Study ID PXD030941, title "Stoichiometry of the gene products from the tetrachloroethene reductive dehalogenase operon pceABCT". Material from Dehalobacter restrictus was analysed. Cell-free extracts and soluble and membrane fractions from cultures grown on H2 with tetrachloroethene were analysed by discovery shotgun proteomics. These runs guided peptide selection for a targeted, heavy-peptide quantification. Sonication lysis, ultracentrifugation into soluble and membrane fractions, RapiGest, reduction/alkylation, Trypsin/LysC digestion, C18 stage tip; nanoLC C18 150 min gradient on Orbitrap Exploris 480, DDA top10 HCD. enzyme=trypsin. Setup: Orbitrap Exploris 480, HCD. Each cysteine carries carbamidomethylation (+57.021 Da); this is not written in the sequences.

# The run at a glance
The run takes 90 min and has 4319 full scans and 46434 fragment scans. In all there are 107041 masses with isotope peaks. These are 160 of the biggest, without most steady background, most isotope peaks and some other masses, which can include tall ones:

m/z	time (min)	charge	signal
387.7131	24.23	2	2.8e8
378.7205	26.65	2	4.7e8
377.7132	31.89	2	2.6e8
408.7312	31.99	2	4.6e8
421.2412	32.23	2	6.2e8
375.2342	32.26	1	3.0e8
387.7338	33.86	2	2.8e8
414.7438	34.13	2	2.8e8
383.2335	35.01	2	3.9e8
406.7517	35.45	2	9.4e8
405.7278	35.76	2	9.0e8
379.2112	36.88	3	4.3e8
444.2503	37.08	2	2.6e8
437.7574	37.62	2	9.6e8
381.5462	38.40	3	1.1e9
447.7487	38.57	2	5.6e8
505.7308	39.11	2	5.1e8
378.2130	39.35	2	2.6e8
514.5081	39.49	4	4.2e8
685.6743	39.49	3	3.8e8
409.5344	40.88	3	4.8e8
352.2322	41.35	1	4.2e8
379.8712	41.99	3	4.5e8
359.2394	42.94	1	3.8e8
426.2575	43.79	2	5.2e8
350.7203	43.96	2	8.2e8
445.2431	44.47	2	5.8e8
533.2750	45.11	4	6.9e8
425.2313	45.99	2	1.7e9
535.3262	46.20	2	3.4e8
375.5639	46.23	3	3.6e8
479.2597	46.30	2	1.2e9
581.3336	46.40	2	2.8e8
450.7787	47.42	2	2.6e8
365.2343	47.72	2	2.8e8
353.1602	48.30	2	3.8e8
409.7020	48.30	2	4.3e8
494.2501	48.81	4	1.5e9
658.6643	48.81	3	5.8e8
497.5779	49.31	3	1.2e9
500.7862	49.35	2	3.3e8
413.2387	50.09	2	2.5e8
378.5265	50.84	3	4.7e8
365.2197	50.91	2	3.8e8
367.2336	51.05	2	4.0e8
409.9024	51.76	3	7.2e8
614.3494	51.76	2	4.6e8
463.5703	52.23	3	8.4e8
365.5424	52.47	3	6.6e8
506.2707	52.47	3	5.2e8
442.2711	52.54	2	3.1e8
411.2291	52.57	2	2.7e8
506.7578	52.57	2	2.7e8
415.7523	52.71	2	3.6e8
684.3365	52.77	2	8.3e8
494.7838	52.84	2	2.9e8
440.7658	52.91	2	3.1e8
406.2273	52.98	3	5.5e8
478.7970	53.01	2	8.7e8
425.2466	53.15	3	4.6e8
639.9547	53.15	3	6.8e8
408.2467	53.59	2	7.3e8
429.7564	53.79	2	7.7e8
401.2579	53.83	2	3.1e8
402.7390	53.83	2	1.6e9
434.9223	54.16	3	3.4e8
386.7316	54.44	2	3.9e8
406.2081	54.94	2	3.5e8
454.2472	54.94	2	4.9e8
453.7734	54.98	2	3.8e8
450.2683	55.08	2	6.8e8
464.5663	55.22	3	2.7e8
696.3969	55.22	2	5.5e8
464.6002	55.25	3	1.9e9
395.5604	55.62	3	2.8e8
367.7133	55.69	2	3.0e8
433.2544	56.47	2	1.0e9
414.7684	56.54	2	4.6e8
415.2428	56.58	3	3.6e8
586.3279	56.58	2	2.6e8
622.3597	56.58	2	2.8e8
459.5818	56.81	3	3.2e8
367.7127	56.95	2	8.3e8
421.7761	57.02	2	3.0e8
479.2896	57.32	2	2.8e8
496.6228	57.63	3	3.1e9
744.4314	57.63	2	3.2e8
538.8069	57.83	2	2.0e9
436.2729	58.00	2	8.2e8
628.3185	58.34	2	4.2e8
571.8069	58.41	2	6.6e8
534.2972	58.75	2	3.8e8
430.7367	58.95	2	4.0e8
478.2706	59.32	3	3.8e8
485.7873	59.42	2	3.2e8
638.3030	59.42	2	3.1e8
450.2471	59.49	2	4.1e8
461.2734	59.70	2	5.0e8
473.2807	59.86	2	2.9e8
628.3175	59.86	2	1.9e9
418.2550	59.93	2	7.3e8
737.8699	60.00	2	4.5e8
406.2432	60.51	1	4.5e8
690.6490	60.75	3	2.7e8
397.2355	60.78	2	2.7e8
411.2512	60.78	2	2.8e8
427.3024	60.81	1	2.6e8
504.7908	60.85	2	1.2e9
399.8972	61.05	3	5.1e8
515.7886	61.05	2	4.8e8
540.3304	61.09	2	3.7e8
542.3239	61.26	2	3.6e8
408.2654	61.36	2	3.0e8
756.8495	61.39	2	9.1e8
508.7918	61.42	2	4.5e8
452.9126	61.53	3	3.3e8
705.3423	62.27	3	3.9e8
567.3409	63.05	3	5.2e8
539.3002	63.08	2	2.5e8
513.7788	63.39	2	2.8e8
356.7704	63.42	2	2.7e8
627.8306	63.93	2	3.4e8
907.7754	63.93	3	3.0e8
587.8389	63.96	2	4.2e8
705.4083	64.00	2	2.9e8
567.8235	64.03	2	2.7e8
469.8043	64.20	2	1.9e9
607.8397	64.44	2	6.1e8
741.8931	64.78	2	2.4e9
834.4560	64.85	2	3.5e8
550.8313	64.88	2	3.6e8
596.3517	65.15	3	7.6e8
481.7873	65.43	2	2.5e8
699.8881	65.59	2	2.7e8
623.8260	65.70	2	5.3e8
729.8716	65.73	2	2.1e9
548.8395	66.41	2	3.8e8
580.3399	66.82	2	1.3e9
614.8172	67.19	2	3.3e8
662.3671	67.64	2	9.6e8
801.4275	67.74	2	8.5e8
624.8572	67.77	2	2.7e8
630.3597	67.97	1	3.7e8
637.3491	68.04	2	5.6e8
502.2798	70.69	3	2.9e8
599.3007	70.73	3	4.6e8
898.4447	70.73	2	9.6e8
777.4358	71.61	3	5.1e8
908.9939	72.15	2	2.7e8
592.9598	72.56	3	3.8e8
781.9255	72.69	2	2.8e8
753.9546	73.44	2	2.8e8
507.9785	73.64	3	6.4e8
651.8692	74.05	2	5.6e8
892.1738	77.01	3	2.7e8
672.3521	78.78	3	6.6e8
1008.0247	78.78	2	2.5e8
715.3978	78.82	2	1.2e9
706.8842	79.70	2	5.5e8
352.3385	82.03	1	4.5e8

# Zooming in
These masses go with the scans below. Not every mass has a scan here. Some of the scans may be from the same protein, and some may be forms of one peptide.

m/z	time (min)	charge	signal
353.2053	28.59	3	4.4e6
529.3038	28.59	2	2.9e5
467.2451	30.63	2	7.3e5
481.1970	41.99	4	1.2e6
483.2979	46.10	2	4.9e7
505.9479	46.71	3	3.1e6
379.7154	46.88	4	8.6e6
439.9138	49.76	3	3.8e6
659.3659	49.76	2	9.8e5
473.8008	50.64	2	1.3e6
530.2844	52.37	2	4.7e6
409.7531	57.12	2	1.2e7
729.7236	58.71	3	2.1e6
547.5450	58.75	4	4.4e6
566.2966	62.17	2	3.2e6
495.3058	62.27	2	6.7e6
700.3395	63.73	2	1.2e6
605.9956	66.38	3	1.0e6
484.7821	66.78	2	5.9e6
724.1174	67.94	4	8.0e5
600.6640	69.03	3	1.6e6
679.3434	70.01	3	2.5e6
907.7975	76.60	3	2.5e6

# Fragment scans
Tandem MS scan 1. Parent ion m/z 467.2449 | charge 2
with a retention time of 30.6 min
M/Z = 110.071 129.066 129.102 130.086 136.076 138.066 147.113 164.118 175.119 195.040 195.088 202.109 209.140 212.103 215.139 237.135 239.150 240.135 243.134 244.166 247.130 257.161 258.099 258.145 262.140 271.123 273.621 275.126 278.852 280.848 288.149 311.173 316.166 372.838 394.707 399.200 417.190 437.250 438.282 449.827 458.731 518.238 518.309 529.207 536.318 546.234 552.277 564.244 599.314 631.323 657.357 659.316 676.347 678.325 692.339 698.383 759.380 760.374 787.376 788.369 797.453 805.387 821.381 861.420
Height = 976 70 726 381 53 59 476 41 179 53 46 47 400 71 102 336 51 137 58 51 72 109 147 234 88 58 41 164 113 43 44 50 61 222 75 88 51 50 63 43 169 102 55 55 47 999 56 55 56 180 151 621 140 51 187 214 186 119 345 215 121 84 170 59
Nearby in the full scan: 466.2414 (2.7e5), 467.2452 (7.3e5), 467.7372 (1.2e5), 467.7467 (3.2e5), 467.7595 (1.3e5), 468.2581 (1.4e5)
Assignment: MREEIQK
Posterior probability: 98%
Source protein: Phenylalanine--tRNA ligase alpha subunit (pheS, A0A857DF39)
Assigned peaks:
129.102	y1-H2O
130.086	y1-NH3
147.113	y1
257.161	y2-H2O
258.145	y2-NH3
271.123	b2-NH3
273.621	b4++
288.149	b2
417.190	b3
458.731	p-NH3++
518.238	a4
529.207	b4-NH3
546.234	b4
631.323	a5
659.316	b5
759.380	a6
787.376	b6
Apparently also in the isolation window: HVVSLHDK (2+, m/z 467.76): b2 237.135, y2 262.140, y3 399.200, b5 536.318, y5 599.314, y6 698.383, y7 797.453

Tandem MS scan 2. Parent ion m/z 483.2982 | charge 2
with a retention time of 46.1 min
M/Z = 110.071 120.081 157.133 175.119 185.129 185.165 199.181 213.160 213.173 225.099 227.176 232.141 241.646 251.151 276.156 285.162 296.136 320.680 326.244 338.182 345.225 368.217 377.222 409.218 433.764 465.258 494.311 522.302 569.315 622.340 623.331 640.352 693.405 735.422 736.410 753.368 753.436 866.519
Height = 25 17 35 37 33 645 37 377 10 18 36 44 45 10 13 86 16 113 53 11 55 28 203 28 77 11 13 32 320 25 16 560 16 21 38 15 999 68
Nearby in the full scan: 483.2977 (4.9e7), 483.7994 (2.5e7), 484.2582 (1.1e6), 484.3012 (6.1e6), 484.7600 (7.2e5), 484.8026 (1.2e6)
Assignment: no confident match

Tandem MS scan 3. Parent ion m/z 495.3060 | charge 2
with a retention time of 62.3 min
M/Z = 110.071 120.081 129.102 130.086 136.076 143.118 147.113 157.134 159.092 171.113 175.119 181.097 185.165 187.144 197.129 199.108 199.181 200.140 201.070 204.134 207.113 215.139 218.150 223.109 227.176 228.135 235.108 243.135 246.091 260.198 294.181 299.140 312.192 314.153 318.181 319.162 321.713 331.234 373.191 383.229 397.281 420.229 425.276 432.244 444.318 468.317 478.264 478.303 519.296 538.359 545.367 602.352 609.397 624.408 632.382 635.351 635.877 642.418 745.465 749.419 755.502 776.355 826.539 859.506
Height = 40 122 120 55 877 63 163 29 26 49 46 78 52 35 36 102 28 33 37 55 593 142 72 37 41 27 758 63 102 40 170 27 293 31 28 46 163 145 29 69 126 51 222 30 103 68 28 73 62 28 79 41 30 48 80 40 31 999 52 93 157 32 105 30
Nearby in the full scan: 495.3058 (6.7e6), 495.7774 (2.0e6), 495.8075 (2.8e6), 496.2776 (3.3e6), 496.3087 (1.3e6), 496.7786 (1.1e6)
Assignment: YAIPTLLAK
Posterior probability: 99%
Source protein: LysR family transcriptional regulator (GQ588_12625, A0A857DLU2)
Assigned peaks:
129.102	y1-H2O
130.086	y1-NH3
136.076	immonium Y
147.113	y1
171.113	int. PT-CO
181.097	int. PT-H2O
187.144	int. TL-CO
197.129	int. TL-H2O
199.108	int. PT
199.181	int. LL-CO
200.140	y2-H2O
207.113	a2
215.139	int. TL
218.150	y2
227.176	int. LL
235.108	b2
294.181	int. IPT-H2O
312.192	int. IPT
321.713	y6++
331.234	y3
383.229	int. AIPT
425.276	int. IPTL
444.318	y4
545.367	y5
624.408	y6-H2O
642.418	y6
755.502	y7
826.539	y8

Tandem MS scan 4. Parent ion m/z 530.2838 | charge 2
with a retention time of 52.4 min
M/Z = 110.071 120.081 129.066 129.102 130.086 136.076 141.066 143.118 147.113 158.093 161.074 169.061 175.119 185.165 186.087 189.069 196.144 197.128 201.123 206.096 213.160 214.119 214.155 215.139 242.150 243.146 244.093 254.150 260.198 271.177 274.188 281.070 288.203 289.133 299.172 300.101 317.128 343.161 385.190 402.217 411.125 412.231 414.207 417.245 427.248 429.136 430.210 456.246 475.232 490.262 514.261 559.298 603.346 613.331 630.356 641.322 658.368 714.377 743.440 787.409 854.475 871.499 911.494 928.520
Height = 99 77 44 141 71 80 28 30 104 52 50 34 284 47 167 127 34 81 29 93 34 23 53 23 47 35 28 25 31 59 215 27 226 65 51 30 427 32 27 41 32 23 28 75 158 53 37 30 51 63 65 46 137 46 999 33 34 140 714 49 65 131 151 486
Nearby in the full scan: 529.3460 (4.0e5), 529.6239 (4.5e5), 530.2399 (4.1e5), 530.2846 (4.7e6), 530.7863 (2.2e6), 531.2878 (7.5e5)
Assignment: MGQIVNELR
Posterior probability: 99%
Source protein: Phenylalanine--tRNA ligase alpha subunit (pheS, A0A857DF39)
Assigned peaks:
158.093	y1-NH3
161.074	a2
175.119	y1
185.165	int. IV-CO
186.087	int. GQ
189.069	b2
213.160	int. IV
214.119	int. VN
214.155	int. QI-CO
242.150	int. QI
244.093	int. NE
271.177	y2-NH3
288.203	y2
289.133	a3
299.172	int. GQI
300.101	b3-NH3
317.128	b3
343.161	int. VNE
402.217	a4
417.245	y3
427.248	y7-H2O++
430.210	b4
456.246	y8-NH3++
514.261	y4-NH3
613.331	y5-NH3
630.356	y5
743.440	y6
854.475	y7-NH3
871.499	y7
911.494	y8-NH3
928.520	y8

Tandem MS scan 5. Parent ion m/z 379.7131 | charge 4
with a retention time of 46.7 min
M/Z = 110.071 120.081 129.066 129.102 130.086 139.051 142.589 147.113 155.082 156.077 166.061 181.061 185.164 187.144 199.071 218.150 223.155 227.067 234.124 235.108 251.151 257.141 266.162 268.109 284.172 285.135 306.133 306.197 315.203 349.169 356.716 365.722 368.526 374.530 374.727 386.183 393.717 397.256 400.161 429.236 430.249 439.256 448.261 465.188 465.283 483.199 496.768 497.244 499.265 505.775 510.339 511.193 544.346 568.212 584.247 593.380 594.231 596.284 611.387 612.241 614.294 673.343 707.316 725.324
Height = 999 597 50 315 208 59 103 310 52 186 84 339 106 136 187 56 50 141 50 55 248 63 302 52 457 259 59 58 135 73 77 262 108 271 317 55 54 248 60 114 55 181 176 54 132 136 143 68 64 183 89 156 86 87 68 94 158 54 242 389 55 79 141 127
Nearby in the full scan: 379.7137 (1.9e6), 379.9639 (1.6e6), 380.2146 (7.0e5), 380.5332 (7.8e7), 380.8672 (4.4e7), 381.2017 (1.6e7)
Assignment: IDGHLHIAASSVPAK
Posterior probability: 99%
Source protein: LysR family transcriptional regulator (GQ588_12625, A0A857DLU2)
Assigned peaks:
110.071	immonium H
129.102	y1-H2O
130.086	y1-NH3
147.113	y1
218.150	y2
315.203	y3
393.717	b7++
429.236	b8++
499.265	b10-H2O++
673.343	b6

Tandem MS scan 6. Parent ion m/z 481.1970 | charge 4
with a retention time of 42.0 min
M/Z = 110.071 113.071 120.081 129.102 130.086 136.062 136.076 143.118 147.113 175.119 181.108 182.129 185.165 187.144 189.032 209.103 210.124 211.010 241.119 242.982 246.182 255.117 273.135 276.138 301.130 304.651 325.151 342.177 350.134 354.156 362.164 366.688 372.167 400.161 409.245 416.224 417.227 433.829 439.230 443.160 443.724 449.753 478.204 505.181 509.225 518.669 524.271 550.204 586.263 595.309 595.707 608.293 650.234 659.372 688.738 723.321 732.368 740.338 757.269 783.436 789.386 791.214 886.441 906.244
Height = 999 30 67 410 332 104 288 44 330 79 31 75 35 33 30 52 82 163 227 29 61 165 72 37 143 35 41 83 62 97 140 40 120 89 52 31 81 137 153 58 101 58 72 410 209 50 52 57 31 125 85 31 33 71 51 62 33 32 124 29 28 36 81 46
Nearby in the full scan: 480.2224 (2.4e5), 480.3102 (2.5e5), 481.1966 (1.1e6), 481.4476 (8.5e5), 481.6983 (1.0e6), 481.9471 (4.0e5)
Assignment: unidentified

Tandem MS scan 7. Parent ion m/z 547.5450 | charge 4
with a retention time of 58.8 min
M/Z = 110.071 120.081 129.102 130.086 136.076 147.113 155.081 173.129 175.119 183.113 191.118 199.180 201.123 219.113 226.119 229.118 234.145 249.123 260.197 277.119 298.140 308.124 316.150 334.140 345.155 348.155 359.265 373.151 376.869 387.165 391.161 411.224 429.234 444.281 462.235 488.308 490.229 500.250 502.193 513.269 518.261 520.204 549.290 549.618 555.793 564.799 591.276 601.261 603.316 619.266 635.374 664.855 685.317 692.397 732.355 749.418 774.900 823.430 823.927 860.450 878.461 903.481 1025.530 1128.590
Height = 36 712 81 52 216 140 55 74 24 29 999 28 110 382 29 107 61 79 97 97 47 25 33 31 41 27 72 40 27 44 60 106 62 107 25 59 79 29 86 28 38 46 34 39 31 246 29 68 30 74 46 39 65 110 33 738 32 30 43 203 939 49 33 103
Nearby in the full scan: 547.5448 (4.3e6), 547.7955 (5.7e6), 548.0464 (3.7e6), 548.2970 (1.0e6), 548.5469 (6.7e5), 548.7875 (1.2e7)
Assignment: IDISLPGYSLPQGHQHPLSK
Posterior probability: 95%
Source protein: Phenylalanine--tRNA ligase alpha subunit (pheS, A0A857DF39)
Assigned peaks:
110.071	immonium H
129.102	y1-H2O
130.086	y1-NH3
136.076	immonium Y
147.113	y1
201.123	a2
229.118	b2
234.145	y2
298.140	int. DIS-H2O
308.124	int. GYS
316.150	int. DIS
376.869	y10+++
411.224	b4-H2O
429.234	b4
444.281	y4
518.261	int. PGYSL
549.290	y15+++
555.793	y10-H2O++
564.799	y10++
664.855	y12++
685.317	int. PQGHQH
774.900	y14++
823.430	y15++
823.927	y15++ isotope
903.481	y8
1128.590	y10

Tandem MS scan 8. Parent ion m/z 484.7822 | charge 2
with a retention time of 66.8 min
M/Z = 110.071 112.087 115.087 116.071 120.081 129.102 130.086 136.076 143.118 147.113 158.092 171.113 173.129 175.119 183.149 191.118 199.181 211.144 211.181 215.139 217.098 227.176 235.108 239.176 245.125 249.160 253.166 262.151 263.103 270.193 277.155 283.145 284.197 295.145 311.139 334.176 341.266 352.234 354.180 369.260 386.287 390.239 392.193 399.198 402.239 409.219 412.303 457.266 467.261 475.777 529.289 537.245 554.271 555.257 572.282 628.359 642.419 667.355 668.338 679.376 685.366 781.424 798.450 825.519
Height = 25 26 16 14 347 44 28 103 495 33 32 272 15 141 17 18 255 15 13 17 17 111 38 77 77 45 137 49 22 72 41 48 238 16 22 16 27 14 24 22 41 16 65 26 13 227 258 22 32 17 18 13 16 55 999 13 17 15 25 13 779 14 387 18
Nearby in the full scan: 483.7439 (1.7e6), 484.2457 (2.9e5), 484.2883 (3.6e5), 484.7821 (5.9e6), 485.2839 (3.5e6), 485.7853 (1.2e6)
Assignment: GLLLYFSR
Posterior probability: 98%
Source protein: Phenylalanine--tRNA ligase alpha subunit (pheS, A0A857DF39)
Assigned peaks:
112.087	immonium R-NH3
120.081	immonium F
136.076	immonium Y
143.118	a2
158.092	y1-NH3
171.113	b2
175.119	y1
199.181	int. LL-CO
217.098	int. FS-H2O
227.176	int. LL
235.108	int. FS
245.125	y2-NH3
249.160	int. LY-CO
262.151	y2
277.155	int. LY
283.145	int. YF-CO
284.197	b3
311.139	int. YF
390.239	int. LLY
392.193	y3-NH3
409.219	y3
475.777	p-H2O++
554.271	y4-H2O
555.257	y4-NH3
572.282	y4
667.355	y5-H2O
668.338	y5-NH3
685.366	y5
781.424	y6-NH3
798.450	y6

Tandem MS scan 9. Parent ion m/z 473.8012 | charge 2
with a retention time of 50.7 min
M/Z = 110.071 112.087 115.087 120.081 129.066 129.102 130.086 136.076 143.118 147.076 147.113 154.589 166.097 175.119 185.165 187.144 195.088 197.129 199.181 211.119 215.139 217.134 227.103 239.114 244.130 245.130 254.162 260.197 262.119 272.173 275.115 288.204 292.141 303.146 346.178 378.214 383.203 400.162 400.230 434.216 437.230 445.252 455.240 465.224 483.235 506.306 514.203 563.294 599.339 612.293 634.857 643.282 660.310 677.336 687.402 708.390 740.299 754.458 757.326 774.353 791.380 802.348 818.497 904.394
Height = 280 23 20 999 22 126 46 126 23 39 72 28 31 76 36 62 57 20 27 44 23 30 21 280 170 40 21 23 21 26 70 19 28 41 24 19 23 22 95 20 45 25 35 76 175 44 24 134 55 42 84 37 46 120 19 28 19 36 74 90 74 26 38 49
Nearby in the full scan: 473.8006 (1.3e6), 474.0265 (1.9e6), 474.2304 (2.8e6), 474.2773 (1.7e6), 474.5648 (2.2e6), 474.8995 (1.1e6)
Assignment: KGSLTSLLK
Posterior probability: 40%
Source protein: Phenylalanine--tRNA ligase alpha subunit (pheS, A0A857DF39), if the peptide is right
Assigned peaks:
129.102	y1-H2O
130.086	y1-NH3
147.113	y1
260.197	y2
687.402	b7
818.497	y8

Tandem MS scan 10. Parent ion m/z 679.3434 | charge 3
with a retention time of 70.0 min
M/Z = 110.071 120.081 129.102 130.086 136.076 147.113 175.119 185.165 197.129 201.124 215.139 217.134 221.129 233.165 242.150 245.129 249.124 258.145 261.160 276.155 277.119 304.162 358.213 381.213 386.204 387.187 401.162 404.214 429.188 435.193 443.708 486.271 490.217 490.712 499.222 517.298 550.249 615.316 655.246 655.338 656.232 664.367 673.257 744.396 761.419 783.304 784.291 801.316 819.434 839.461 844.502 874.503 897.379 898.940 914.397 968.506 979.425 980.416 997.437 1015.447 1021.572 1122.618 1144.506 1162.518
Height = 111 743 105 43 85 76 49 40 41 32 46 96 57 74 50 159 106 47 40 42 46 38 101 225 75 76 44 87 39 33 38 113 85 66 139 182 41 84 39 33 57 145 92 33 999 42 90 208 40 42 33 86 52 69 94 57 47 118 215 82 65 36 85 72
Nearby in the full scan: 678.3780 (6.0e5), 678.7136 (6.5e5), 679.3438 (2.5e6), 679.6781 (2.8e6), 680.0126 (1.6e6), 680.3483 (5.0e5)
Assignment: QYHEDQLTFIPFLQEK
Posterior probability: 99%
Source protein: LysR family transcriptional regulator (GQ588_12625, A0A857DLU2)
Assigned peaks:
110.071	immonium H
120.081	immonium F
129.102	y1-H2O
130.086	y1-NH3
136.076	immonium Y
147.113	y1
197.129	int. LT-H2O
215.139	int. LT
217.134	int. PF-CO
221.129	int. TF-CO
233.165	int. FI-CO
242.150	int. QL
245.129	int. PF
249.124	int. TF
258.145	y2-H2O
261.160	int. FI
276.155	y2
358.213	int. FIP
381.213	y6++
386.204	y3-H2O
387.187	y3-NH3
401.162	b6++
404.214	y3
429.188	b3
486.271	int. PFLQ
499.222	b8-H2O++
517.298	y4
615.316	int. PFLQE
655.246	b5-H2O
656.232	b5-NH3
664.367	y5
673.257	b5
744.396	y6-NH3
761.419	y6
783.304	b6-H2O
784.291	b6-NH3
801.316	b6
874.503	y7
897.379	b7-NH3
914.397	b7
997.437	b8-H2O
1015.447	b8
1021.572	y8
1122.618	y9
1144.506	b9-H2O
1162.518	b9

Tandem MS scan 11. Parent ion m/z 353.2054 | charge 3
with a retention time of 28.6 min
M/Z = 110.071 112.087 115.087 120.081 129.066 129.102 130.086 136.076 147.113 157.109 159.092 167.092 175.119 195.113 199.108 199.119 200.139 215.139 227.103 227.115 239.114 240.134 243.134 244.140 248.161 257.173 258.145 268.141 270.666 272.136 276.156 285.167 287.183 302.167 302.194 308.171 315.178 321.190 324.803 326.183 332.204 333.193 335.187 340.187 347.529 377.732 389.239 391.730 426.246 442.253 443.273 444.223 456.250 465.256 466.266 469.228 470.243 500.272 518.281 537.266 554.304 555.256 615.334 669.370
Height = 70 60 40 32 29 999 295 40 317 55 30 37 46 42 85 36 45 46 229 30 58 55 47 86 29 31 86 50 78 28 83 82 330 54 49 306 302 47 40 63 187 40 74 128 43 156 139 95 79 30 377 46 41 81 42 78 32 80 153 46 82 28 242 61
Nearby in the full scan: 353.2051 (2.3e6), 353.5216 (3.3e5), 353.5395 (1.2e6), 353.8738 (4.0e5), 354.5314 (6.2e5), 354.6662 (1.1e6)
Assignment: RSAKPELEK
Posterior probability: 99%
Source protein: tRNA (guanine-N(7)-)-methyltransferase (trmB, A0A857DMR9)
Assigned peaks:
112.087	immonium R-NH3
129.102	y1-H2O
130.086	y1-NH3
147.113	y1
199.108	int. PE-CO
200.139	int. AK
215.139	int. EL-CO
227.103	int. PE
227.115	b2-NH3
243.134	int. EL
244.140	b2
258.145	y2-H2O
270.666	b5++
276.156	y2
287.183	a3
308.171	y5++
315.178	b3
326.183	b6-H2O++
335.187	b6++
340.187	int. PEL
347.529	p-NH3+++
389.239	y3
391.730	b7++
426.246	b4-NH3
442.253	y8-H2O++
443.273	b4
456.250	b8++
469.228	int. PELE
500.272	y4-H2O
518.281	y4
615.334	y5
669.370	b6

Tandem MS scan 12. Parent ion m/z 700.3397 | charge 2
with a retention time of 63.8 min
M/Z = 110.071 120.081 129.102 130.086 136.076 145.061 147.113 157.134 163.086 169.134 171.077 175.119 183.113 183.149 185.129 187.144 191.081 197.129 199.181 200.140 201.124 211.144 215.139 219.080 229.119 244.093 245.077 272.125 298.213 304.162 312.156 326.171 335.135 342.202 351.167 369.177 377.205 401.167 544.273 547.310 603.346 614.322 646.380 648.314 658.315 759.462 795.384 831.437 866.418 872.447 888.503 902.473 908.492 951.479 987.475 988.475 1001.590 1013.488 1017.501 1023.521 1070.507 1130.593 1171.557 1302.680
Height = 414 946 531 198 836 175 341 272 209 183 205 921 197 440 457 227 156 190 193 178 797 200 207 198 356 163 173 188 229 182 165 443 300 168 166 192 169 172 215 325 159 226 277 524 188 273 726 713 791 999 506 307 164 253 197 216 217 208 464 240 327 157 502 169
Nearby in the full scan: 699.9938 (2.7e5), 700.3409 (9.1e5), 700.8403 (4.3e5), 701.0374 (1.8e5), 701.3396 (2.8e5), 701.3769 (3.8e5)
Assignment: EVTGFAFGMGVER
Posterior probability: 99%
Source protein: Phenylalanine--tRNA ligase alpha subunit (pheS, A0A857DF39)
Assigned peaks:
120.081	immonium F
175.119	y1
201.124	a2
229.119	b2
304.162	y2
312.156	b3-H2O
369.177	b4-H2O
648.314	y6
795.384	y7
866.418	y8
1013.488	y9
1070.507	y10
1171.557	y11

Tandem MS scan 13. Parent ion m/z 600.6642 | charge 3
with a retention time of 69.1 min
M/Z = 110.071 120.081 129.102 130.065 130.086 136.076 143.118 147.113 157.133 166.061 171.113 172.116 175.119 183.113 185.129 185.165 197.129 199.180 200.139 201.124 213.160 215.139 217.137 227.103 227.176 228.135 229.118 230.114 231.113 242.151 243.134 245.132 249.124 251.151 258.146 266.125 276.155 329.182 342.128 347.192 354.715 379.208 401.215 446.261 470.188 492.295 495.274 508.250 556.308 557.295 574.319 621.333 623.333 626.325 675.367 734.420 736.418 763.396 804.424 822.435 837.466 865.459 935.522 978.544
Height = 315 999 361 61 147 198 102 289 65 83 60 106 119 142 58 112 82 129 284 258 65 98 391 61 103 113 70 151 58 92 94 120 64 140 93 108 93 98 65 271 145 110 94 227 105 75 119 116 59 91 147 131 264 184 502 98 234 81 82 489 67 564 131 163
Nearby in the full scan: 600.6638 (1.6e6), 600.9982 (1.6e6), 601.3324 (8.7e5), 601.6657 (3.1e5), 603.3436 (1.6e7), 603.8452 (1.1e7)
Assignment: MLLHQLEIFTQVAEK
Posterior probability: 99%
Source protein: LysR family transcriptional regulator (GQ588_12625, A0A857DLU2)
Assigned peaks:
110.071	immonium H
120.081	immonium F
129.102	y1-H2O
130.086	y1-NH3
143.118	int. VA-CO
147.113	y1
171.113	int. VA
199.180	int. LL-CO
200.139	int. QV-CO
215.139	int. LE-CO
217.137	a2
227.176	int. LL
228.135	int. QV
230.114	int. TQ
231.113	int. FT-H2O
242.151	int. QL
243.134	int. LE
245.132	b2
249.124	int. FT
251.151	int. LH
258.146	y2-H2O
266.125	int. HQ
276.155	y2
329.182	y3-H2O
347.192	y3
379.208	int. LHQ
446.261	y4
492.295	int. LLHQ
495.274	b4
508.250	int. HQLE
556.308	y5-H2O
557.295	y5-NH3
574.319	y5
623.333	b5
675.367	y6
736.418	b6
804.424	y7-H2O
822.435	y7
837.466	a7
865.459	b7
935.522	y8
978.544	b8

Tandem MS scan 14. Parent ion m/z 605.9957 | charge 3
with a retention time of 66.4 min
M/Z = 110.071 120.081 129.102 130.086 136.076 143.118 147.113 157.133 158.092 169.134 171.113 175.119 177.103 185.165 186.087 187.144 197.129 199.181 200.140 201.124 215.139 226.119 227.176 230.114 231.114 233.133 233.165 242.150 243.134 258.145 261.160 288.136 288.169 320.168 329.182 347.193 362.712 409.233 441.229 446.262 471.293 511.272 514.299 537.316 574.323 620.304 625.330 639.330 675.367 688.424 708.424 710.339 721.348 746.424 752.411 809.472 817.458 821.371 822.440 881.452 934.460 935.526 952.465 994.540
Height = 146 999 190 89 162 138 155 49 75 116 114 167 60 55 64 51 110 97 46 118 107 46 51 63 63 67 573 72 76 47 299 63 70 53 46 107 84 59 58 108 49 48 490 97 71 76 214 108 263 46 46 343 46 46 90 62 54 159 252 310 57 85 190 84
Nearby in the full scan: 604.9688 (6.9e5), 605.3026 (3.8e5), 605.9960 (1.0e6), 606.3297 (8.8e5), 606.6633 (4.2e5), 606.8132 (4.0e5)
Relative to scan 13, this peptide measures about 15.99 Da heavier. Shared peaks include that scan's y1, y3, y4, y5, y6, y7 and y8. Moved by the same mass: that scan's b4 to 511.272, b5 to 639.330, b6 to 752.411, b7 to 881.452, b8 to 994.540.
Assignment: M(ox)LLHQLEIFTQVAEK
Posterior probability: 99%
Source protein: LysR family transcriptional regulator (GQ588_12625, A0A857DLU2)
Assigned peaks:
110.071	immonium H
120.081	immonium F
129.102	y1-H2O
130.086	y1-NH3
147.113	y1
197.129	b2-CH4SO
233.133	a2
258.145	y2-H2O
320.168	b5++
329.182	y3-H2O
347.193	y3
441.229	b7++
446.262	y4
511.272	b4
574.323	y5
639.330	b5
675.367	y6
752.411	b6
817.458	b7-CH4SO
822.440	y7
881.452	b7
935.526	y8
994.540	b8

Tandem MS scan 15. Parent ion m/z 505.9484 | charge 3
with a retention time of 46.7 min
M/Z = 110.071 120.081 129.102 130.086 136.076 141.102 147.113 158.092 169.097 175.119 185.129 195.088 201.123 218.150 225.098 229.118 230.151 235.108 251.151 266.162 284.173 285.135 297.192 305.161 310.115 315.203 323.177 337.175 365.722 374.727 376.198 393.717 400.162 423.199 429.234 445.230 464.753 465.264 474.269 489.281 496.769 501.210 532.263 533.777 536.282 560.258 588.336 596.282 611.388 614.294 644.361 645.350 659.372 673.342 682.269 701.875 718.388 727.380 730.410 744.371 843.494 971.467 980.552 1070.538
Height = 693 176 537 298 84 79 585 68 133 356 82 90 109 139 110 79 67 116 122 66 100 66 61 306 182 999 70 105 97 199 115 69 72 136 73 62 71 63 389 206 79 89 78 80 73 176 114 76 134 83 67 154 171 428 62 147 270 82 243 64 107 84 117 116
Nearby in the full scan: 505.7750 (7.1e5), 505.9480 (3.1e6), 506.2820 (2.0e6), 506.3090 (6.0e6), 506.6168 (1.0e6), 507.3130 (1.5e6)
Same neutral mass as scan 5, in a different charge state and at about the same time. The peaks in common include that scan's b6, b7++, b8++, y1, y2 and y3.
Assignment: IDGHLHIAASSVPAK
Posterior probability: 99%
Source protein: LysR family transcriptional regulator (GQ588_12625, A0A857DLU2)
Assigned peaks:
110.071	immonium H
129.102	y1-H2O
130.086	y1-NH3
141.102	int. PA-CO
147.113	y1
169.097	int. PA
185.129	int. IA
195.088	int. GH
201.123	a2
218.150	y2
229.118	b2
251.151	int. HL
297.192	y3-H2O
310.115	int. DGH
315.203	y3
337.175	b6++
393.717	b7++
423.199	b4
429.234	b8++
445.230	int. GHLH
464.753	b9++
536.282	b5
588.336	y6
644.361	y13++
645.350	a6
659.372	y7
673.342	b6
701.875	y14++
730.410	y8
843.494	y9
980.552	y10

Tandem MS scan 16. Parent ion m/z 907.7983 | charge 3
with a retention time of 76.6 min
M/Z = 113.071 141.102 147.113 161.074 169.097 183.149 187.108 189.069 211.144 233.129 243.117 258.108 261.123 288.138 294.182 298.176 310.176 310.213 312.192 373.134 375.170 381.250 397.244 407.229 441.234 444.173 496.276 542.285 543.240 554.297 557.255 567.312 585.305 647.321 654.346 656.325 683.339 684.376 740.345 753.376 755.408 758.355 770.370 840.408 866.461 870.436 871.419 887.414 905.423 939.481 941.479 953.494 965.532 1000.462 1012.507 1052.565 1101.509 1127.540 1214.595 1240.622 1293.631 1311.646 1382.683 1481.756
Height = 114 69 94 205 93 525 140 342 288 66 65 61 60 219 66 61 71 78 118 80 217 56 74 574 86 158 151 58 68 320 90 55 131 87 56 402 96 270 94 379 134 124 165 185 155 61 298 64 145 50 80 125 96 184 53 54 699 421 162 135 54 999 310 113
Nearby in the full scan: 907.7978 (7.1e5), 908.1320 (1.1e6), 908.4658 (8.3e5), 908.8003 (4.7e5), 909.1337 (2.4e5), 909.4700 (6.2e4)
Assignment: GMVSPLVADAADIVAPITETSEFPYK
Posterior probability: 99%
Assigned peaks:
141.102	int. AP-CO
147.113	y1
161.074	a2
169.097	int. AP
183.149	int. PL-CO
187.108	int. VS
189.069	b2
211.144	int. PL
233.129	int. PY-CO
258.108	int. ADA
261.123	int. PY
288.138	b3
294.182	int. PIT-H2O
298.176	int. SPL
310.176	y2
310.213	int. PLV
312.192	int. PIT
373.134	int. DAAD
375.170	b4
381.250	int. PLVA
397.244	int. VSPL
407.229	y3
441.234	int. PITE
496.276	int. PLVAD
542.285	int. PITET
554.297	y4
567.312	int. PLVADA
585.305	b6
647.321	y11-H2O++
656.325	y11++
683.339	y5
684.376	b7
755.408	b8
770.370	y6
870.436	b9
871.419	y7
941.479	b10
1000.462	y8
1012.507	b11
1101.509	y9
1127.540	b12
1214.595	y10
1240.622	b13
1293.631	y11-H2O
1311.646	y11
1382.683	y12
1481.756	y13

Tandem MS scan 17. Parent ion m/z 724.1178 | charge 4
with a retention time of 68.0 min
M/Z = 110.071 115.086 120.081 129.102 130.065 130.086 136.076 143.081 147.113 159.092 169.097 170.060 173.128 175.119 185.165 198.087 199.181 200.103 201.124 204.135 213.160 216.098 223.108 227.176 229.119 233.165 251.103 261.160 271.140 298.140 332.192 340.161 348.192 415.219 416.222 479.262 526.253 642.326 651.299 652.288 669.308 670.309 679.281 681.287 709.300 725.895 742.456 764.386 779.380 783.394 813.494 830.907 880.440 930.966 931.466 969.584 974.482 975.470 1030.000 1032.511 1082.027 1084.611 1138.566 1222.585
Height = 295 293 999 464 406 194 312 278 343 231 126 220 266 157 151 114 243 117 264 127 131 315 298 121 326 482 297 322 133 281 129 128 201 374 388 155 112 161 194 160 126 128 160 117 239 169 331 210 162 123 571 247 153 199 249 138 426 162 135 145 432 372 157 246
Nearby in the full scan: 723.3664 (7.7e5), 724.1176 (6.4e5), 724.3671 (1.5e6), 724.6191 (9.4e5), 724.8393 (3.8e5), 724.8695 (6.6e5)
Assignment: AAQSLFLSQSTVSTHISNLEHYFGQK
Posterior probability: 99%
Source protein: LysR family transcriptional regulator (GQ588_12625, A0A857DLU2)
Assigned peaks:
110.071	immonium H
115.086	a2
120.081	immonium F
129.102	y1-H2O
130.086	y1-NH3
136.076	immonium Y
143.081	b2
147.113	y1
271.140	b3
332.192	y3
340.161	b4-H2O
348.192	int. SLF
479.262	y4
642.326	y5
779.380	y6
830.907	y14++
880.440	y15++
930.966	y16++
931.466	y16++ isotope
974.482	y17++
1030.000	y18-NH3++
1082.027	y19++
1138.566	y20++
1222.585	y10

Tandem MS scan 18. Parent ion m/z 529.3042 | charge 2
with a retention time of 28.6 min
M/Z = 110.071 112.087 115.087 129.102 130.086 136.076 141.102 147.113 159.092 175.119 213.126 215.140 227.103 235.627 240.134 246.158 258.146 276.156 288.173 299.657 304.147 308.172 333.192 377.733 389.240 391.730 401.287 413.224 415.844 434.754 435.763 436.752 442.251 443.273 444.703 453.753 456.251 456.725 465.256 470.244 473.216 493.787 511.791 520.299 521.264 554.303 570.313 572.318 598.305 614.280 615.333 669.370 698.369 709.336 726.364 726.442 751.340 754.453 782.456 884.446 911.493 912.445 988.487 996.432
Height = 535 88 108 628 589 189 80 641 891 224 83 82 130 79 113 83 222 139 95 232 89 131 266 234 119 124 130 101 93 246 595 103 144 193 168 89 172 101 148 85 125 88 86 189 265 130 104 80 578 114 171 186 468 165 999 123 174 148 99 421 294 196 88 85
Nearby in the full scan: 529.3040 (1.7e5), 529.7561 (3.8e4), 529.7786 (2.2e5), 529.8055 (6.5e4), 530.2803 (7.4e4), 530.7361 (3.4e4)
Same neutral mass as scan 11, in a different charge state and at about the same time. Recurring here: scan 11's b6, b7++, b8++, y1, y2, y3, y5 and y5++.
Assignment: RSAKPELEK
Posterior probability: 90%
Source protein: tRNA (guanine-N(7)-)-methyltransferase (trmB, A0A857DMR9)
Assigned peaks:
112.087	immonium R-NH3
129.102	y1-H2O
130.086	y1-NH3
147.113	y1
258.146	y2-H2O
276.156	y2
299.657	y5-NH3++
308.172	y5++
389.240	y3
391.730	b7++
442.251	y8-H2O++
443.273	b4
456.251	b8++
520.299	p-H2O++
598.305	y5-NH3
615.333	y5
669.370	b6
754.453	a7
782.456	b7
911.493	b8

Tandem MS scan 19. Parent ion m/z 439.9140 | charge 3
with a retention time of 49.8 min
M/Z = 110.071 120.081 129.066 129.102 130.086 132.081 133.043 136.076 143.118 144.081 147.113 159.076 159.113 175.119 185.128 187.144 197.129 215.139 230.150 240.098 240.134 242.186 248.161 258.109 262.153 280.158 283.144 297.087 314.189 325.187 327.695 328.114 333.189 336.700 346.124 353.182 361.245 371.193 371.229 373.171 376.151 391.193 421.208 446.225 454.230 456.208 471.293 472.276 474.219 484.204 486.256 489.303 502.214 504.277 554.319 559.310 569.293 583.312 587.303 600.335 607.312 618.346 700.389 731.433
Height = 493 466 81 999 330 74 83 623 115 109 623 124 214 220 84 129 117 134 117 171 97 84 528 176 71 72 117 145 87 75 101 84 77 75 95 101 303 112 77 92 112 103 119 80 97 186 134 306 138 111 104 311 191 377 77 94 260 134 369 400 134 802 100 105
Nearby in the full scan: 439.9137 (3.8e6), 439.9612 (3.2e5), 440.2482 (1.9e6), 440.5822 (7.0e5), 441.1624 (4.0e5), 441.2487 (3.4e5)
Assignment: IKEDTLEQLTK
Posterior probability: 99%
Source protein: Phenylalanine--tRNA ligase alpha subunit (pheS, A0A857DF39)
Assigned peaks:
129.102	y1-H2O
130.086	y1-NH3
147.113	y1
230.150	y2-H2O
242.186	b2
248.161	y2
328.114	int. EDT-H2O
346.124	int. EDT
353.182	int. LEQ-H2O
361.245	y3
371.193	int. LEQ
371.229	b3
373.171	int. KED
471.293	y4-H2O
472.276	y4-NH3
474.219	int. KEDT
486.256	b4
489.303	y4
559.310	a5
569.293	b5-H2O
587.303	b5
600.335	y5-H2O
618.346	y5
700.389	b6
731.433	y6

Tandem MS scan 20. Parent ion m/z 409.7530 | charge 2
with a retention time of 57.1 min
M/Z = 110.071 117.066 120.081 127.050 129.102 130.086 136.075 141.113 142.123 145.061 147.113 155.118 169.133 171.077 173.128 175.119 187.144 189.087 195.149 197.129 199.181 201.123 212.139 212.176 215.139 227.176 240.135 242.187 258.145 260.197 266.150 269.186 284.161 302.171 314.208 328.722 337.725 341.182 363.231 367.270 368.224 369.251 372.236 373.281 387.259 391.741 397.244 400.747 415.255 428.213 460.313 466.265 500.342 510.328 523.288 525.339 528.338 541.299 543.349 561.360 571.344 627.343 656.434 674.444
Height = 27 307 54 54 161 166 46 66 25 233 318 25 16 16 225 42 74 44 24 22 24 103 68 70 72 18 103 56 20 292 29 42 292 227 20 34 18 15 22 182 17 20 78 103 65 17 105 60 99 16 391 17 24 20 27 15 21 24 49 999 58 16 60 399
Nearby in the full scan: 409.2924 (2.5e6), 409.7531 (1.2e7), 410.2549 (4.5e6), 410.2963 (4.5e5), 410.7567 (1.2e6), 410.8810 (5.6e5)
Assignment: GSLTSLLK
Posterior probability: 98%
Source protein: Phenylalanine--tRNA ligase alpha subunit (pheS, A0A857DF39)
Assigned peaks:
117.066	a2
127.050	b2-H2O
129.102	y1-H2O
130.086	y1-NH3
145.061	b2
147.113	y1
171.077	int. TS-H2O
173.128	int. SL-CO
187.144	int. LT-CO
189.087	int. TS
197.129	int. LT-H2O
199.181	int. LL-CO
201.123	int. SL
215.139	int. LT
227.176	int. LL
240.135	b3-H2O
242.187	y2-H2O
258.145	b3
260.197	y2
284.161	int. SLT-H2O
302.171	int. SLT
314.208	int. SLL
328.722	y6-H2O++
337.725	y6++
341.182	b4-H2O
372.236	y7-H2O++
373.281	y3
400.747	p-H2O++
415.255	int. LTSL
428.213	b5-H2O
460.313	y4
541.299	b6-H2O
543.349	y5-H2O
561.360	y5
656.434	y6-H2O
674.444	y6

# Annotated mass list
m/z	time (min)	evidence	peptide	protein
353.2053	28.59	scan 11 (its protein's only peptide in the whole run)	RSAKPELEK	trmB (rests on one peptide)
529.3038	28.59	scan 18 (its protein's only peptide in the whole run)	RSAKPELEK	trmB (rests on one peptide)
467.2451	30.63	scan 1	MREEIQK	pheS
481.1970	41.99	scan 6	not assigned	-
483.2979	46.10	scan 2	not assigned	-
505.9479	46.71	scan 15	IDGHLHIAASSVPAK	LysR family transcriptional regulator (A0A857DLU2)
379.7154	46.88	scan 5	IDGHLHIAASSVPAK	LysR family transcriptional regulator (A0A857DLU2)
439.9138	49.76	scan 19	IKEDTLEQLTK	pheS
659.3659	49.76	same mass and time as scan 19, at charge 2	IKEDTLEQLTK	pheS
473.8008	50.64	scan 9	KGSLTSLLK (only a guess)	pheS, if the peptide is right
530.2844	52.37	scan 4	MGQIVNELR	pheS
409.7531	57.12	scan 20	GSLTSLLK	pheS
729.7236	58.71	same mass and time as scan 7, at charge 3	IDISLPGYSLPQGHQHPLSK	pheS
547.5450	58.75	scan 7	IDISLPGYSLPQGHQHPLSK	pheS
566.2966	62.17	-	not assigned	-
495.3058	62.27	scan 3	YAIPTLLAK	LysR family transcriptional regulator (A0A857DLU2)
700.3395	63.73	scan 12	EVTGFAFGMGVER	pheS
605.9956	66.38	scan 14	M(ox)LLHQLEIFTQVAEK	LysR family transcriptional regulator (A0A857DLU2)
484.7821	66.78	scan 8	GLLLYFSR	pheS
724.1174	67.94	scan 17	AAQSLFLSQSTVSTHISNLEHYFGQK	LysR family transcriptional regulator (A0A857DLU2)
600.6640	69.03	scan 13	MLLHQLEIFTQVAEK	LysR family transcriptional regulator (A0A857DLU2)
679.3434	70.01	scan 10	QYHEDQLTFIPFLQEK	LysR family transcriptional regulator (A0A857DLU2)
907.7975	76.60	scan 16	GMVSPLVADAADIVAPITETSEFPYK	-

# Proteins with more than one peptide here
- Scans 1, 4, 7, 8, 12, 19 and 20: 7 peptides of Phenylalanine--tRNA ligase alpha subunit (pheS, A0A857DF39). These scans cover residues 1-18, 37-44, 57-65, 93-112, 228-235 and 303-315 of its 340 residues. Scan 9 may belong here too.
- Scans 3, 5, 10, 13, 14, 15 and 17: 5 peptides of LysR family transcriptional regulator (GQ588_12625, A0A857DLU2). These scans cover residues 1-15, 21-46, 89-112 and 149-164 of its 306 residues.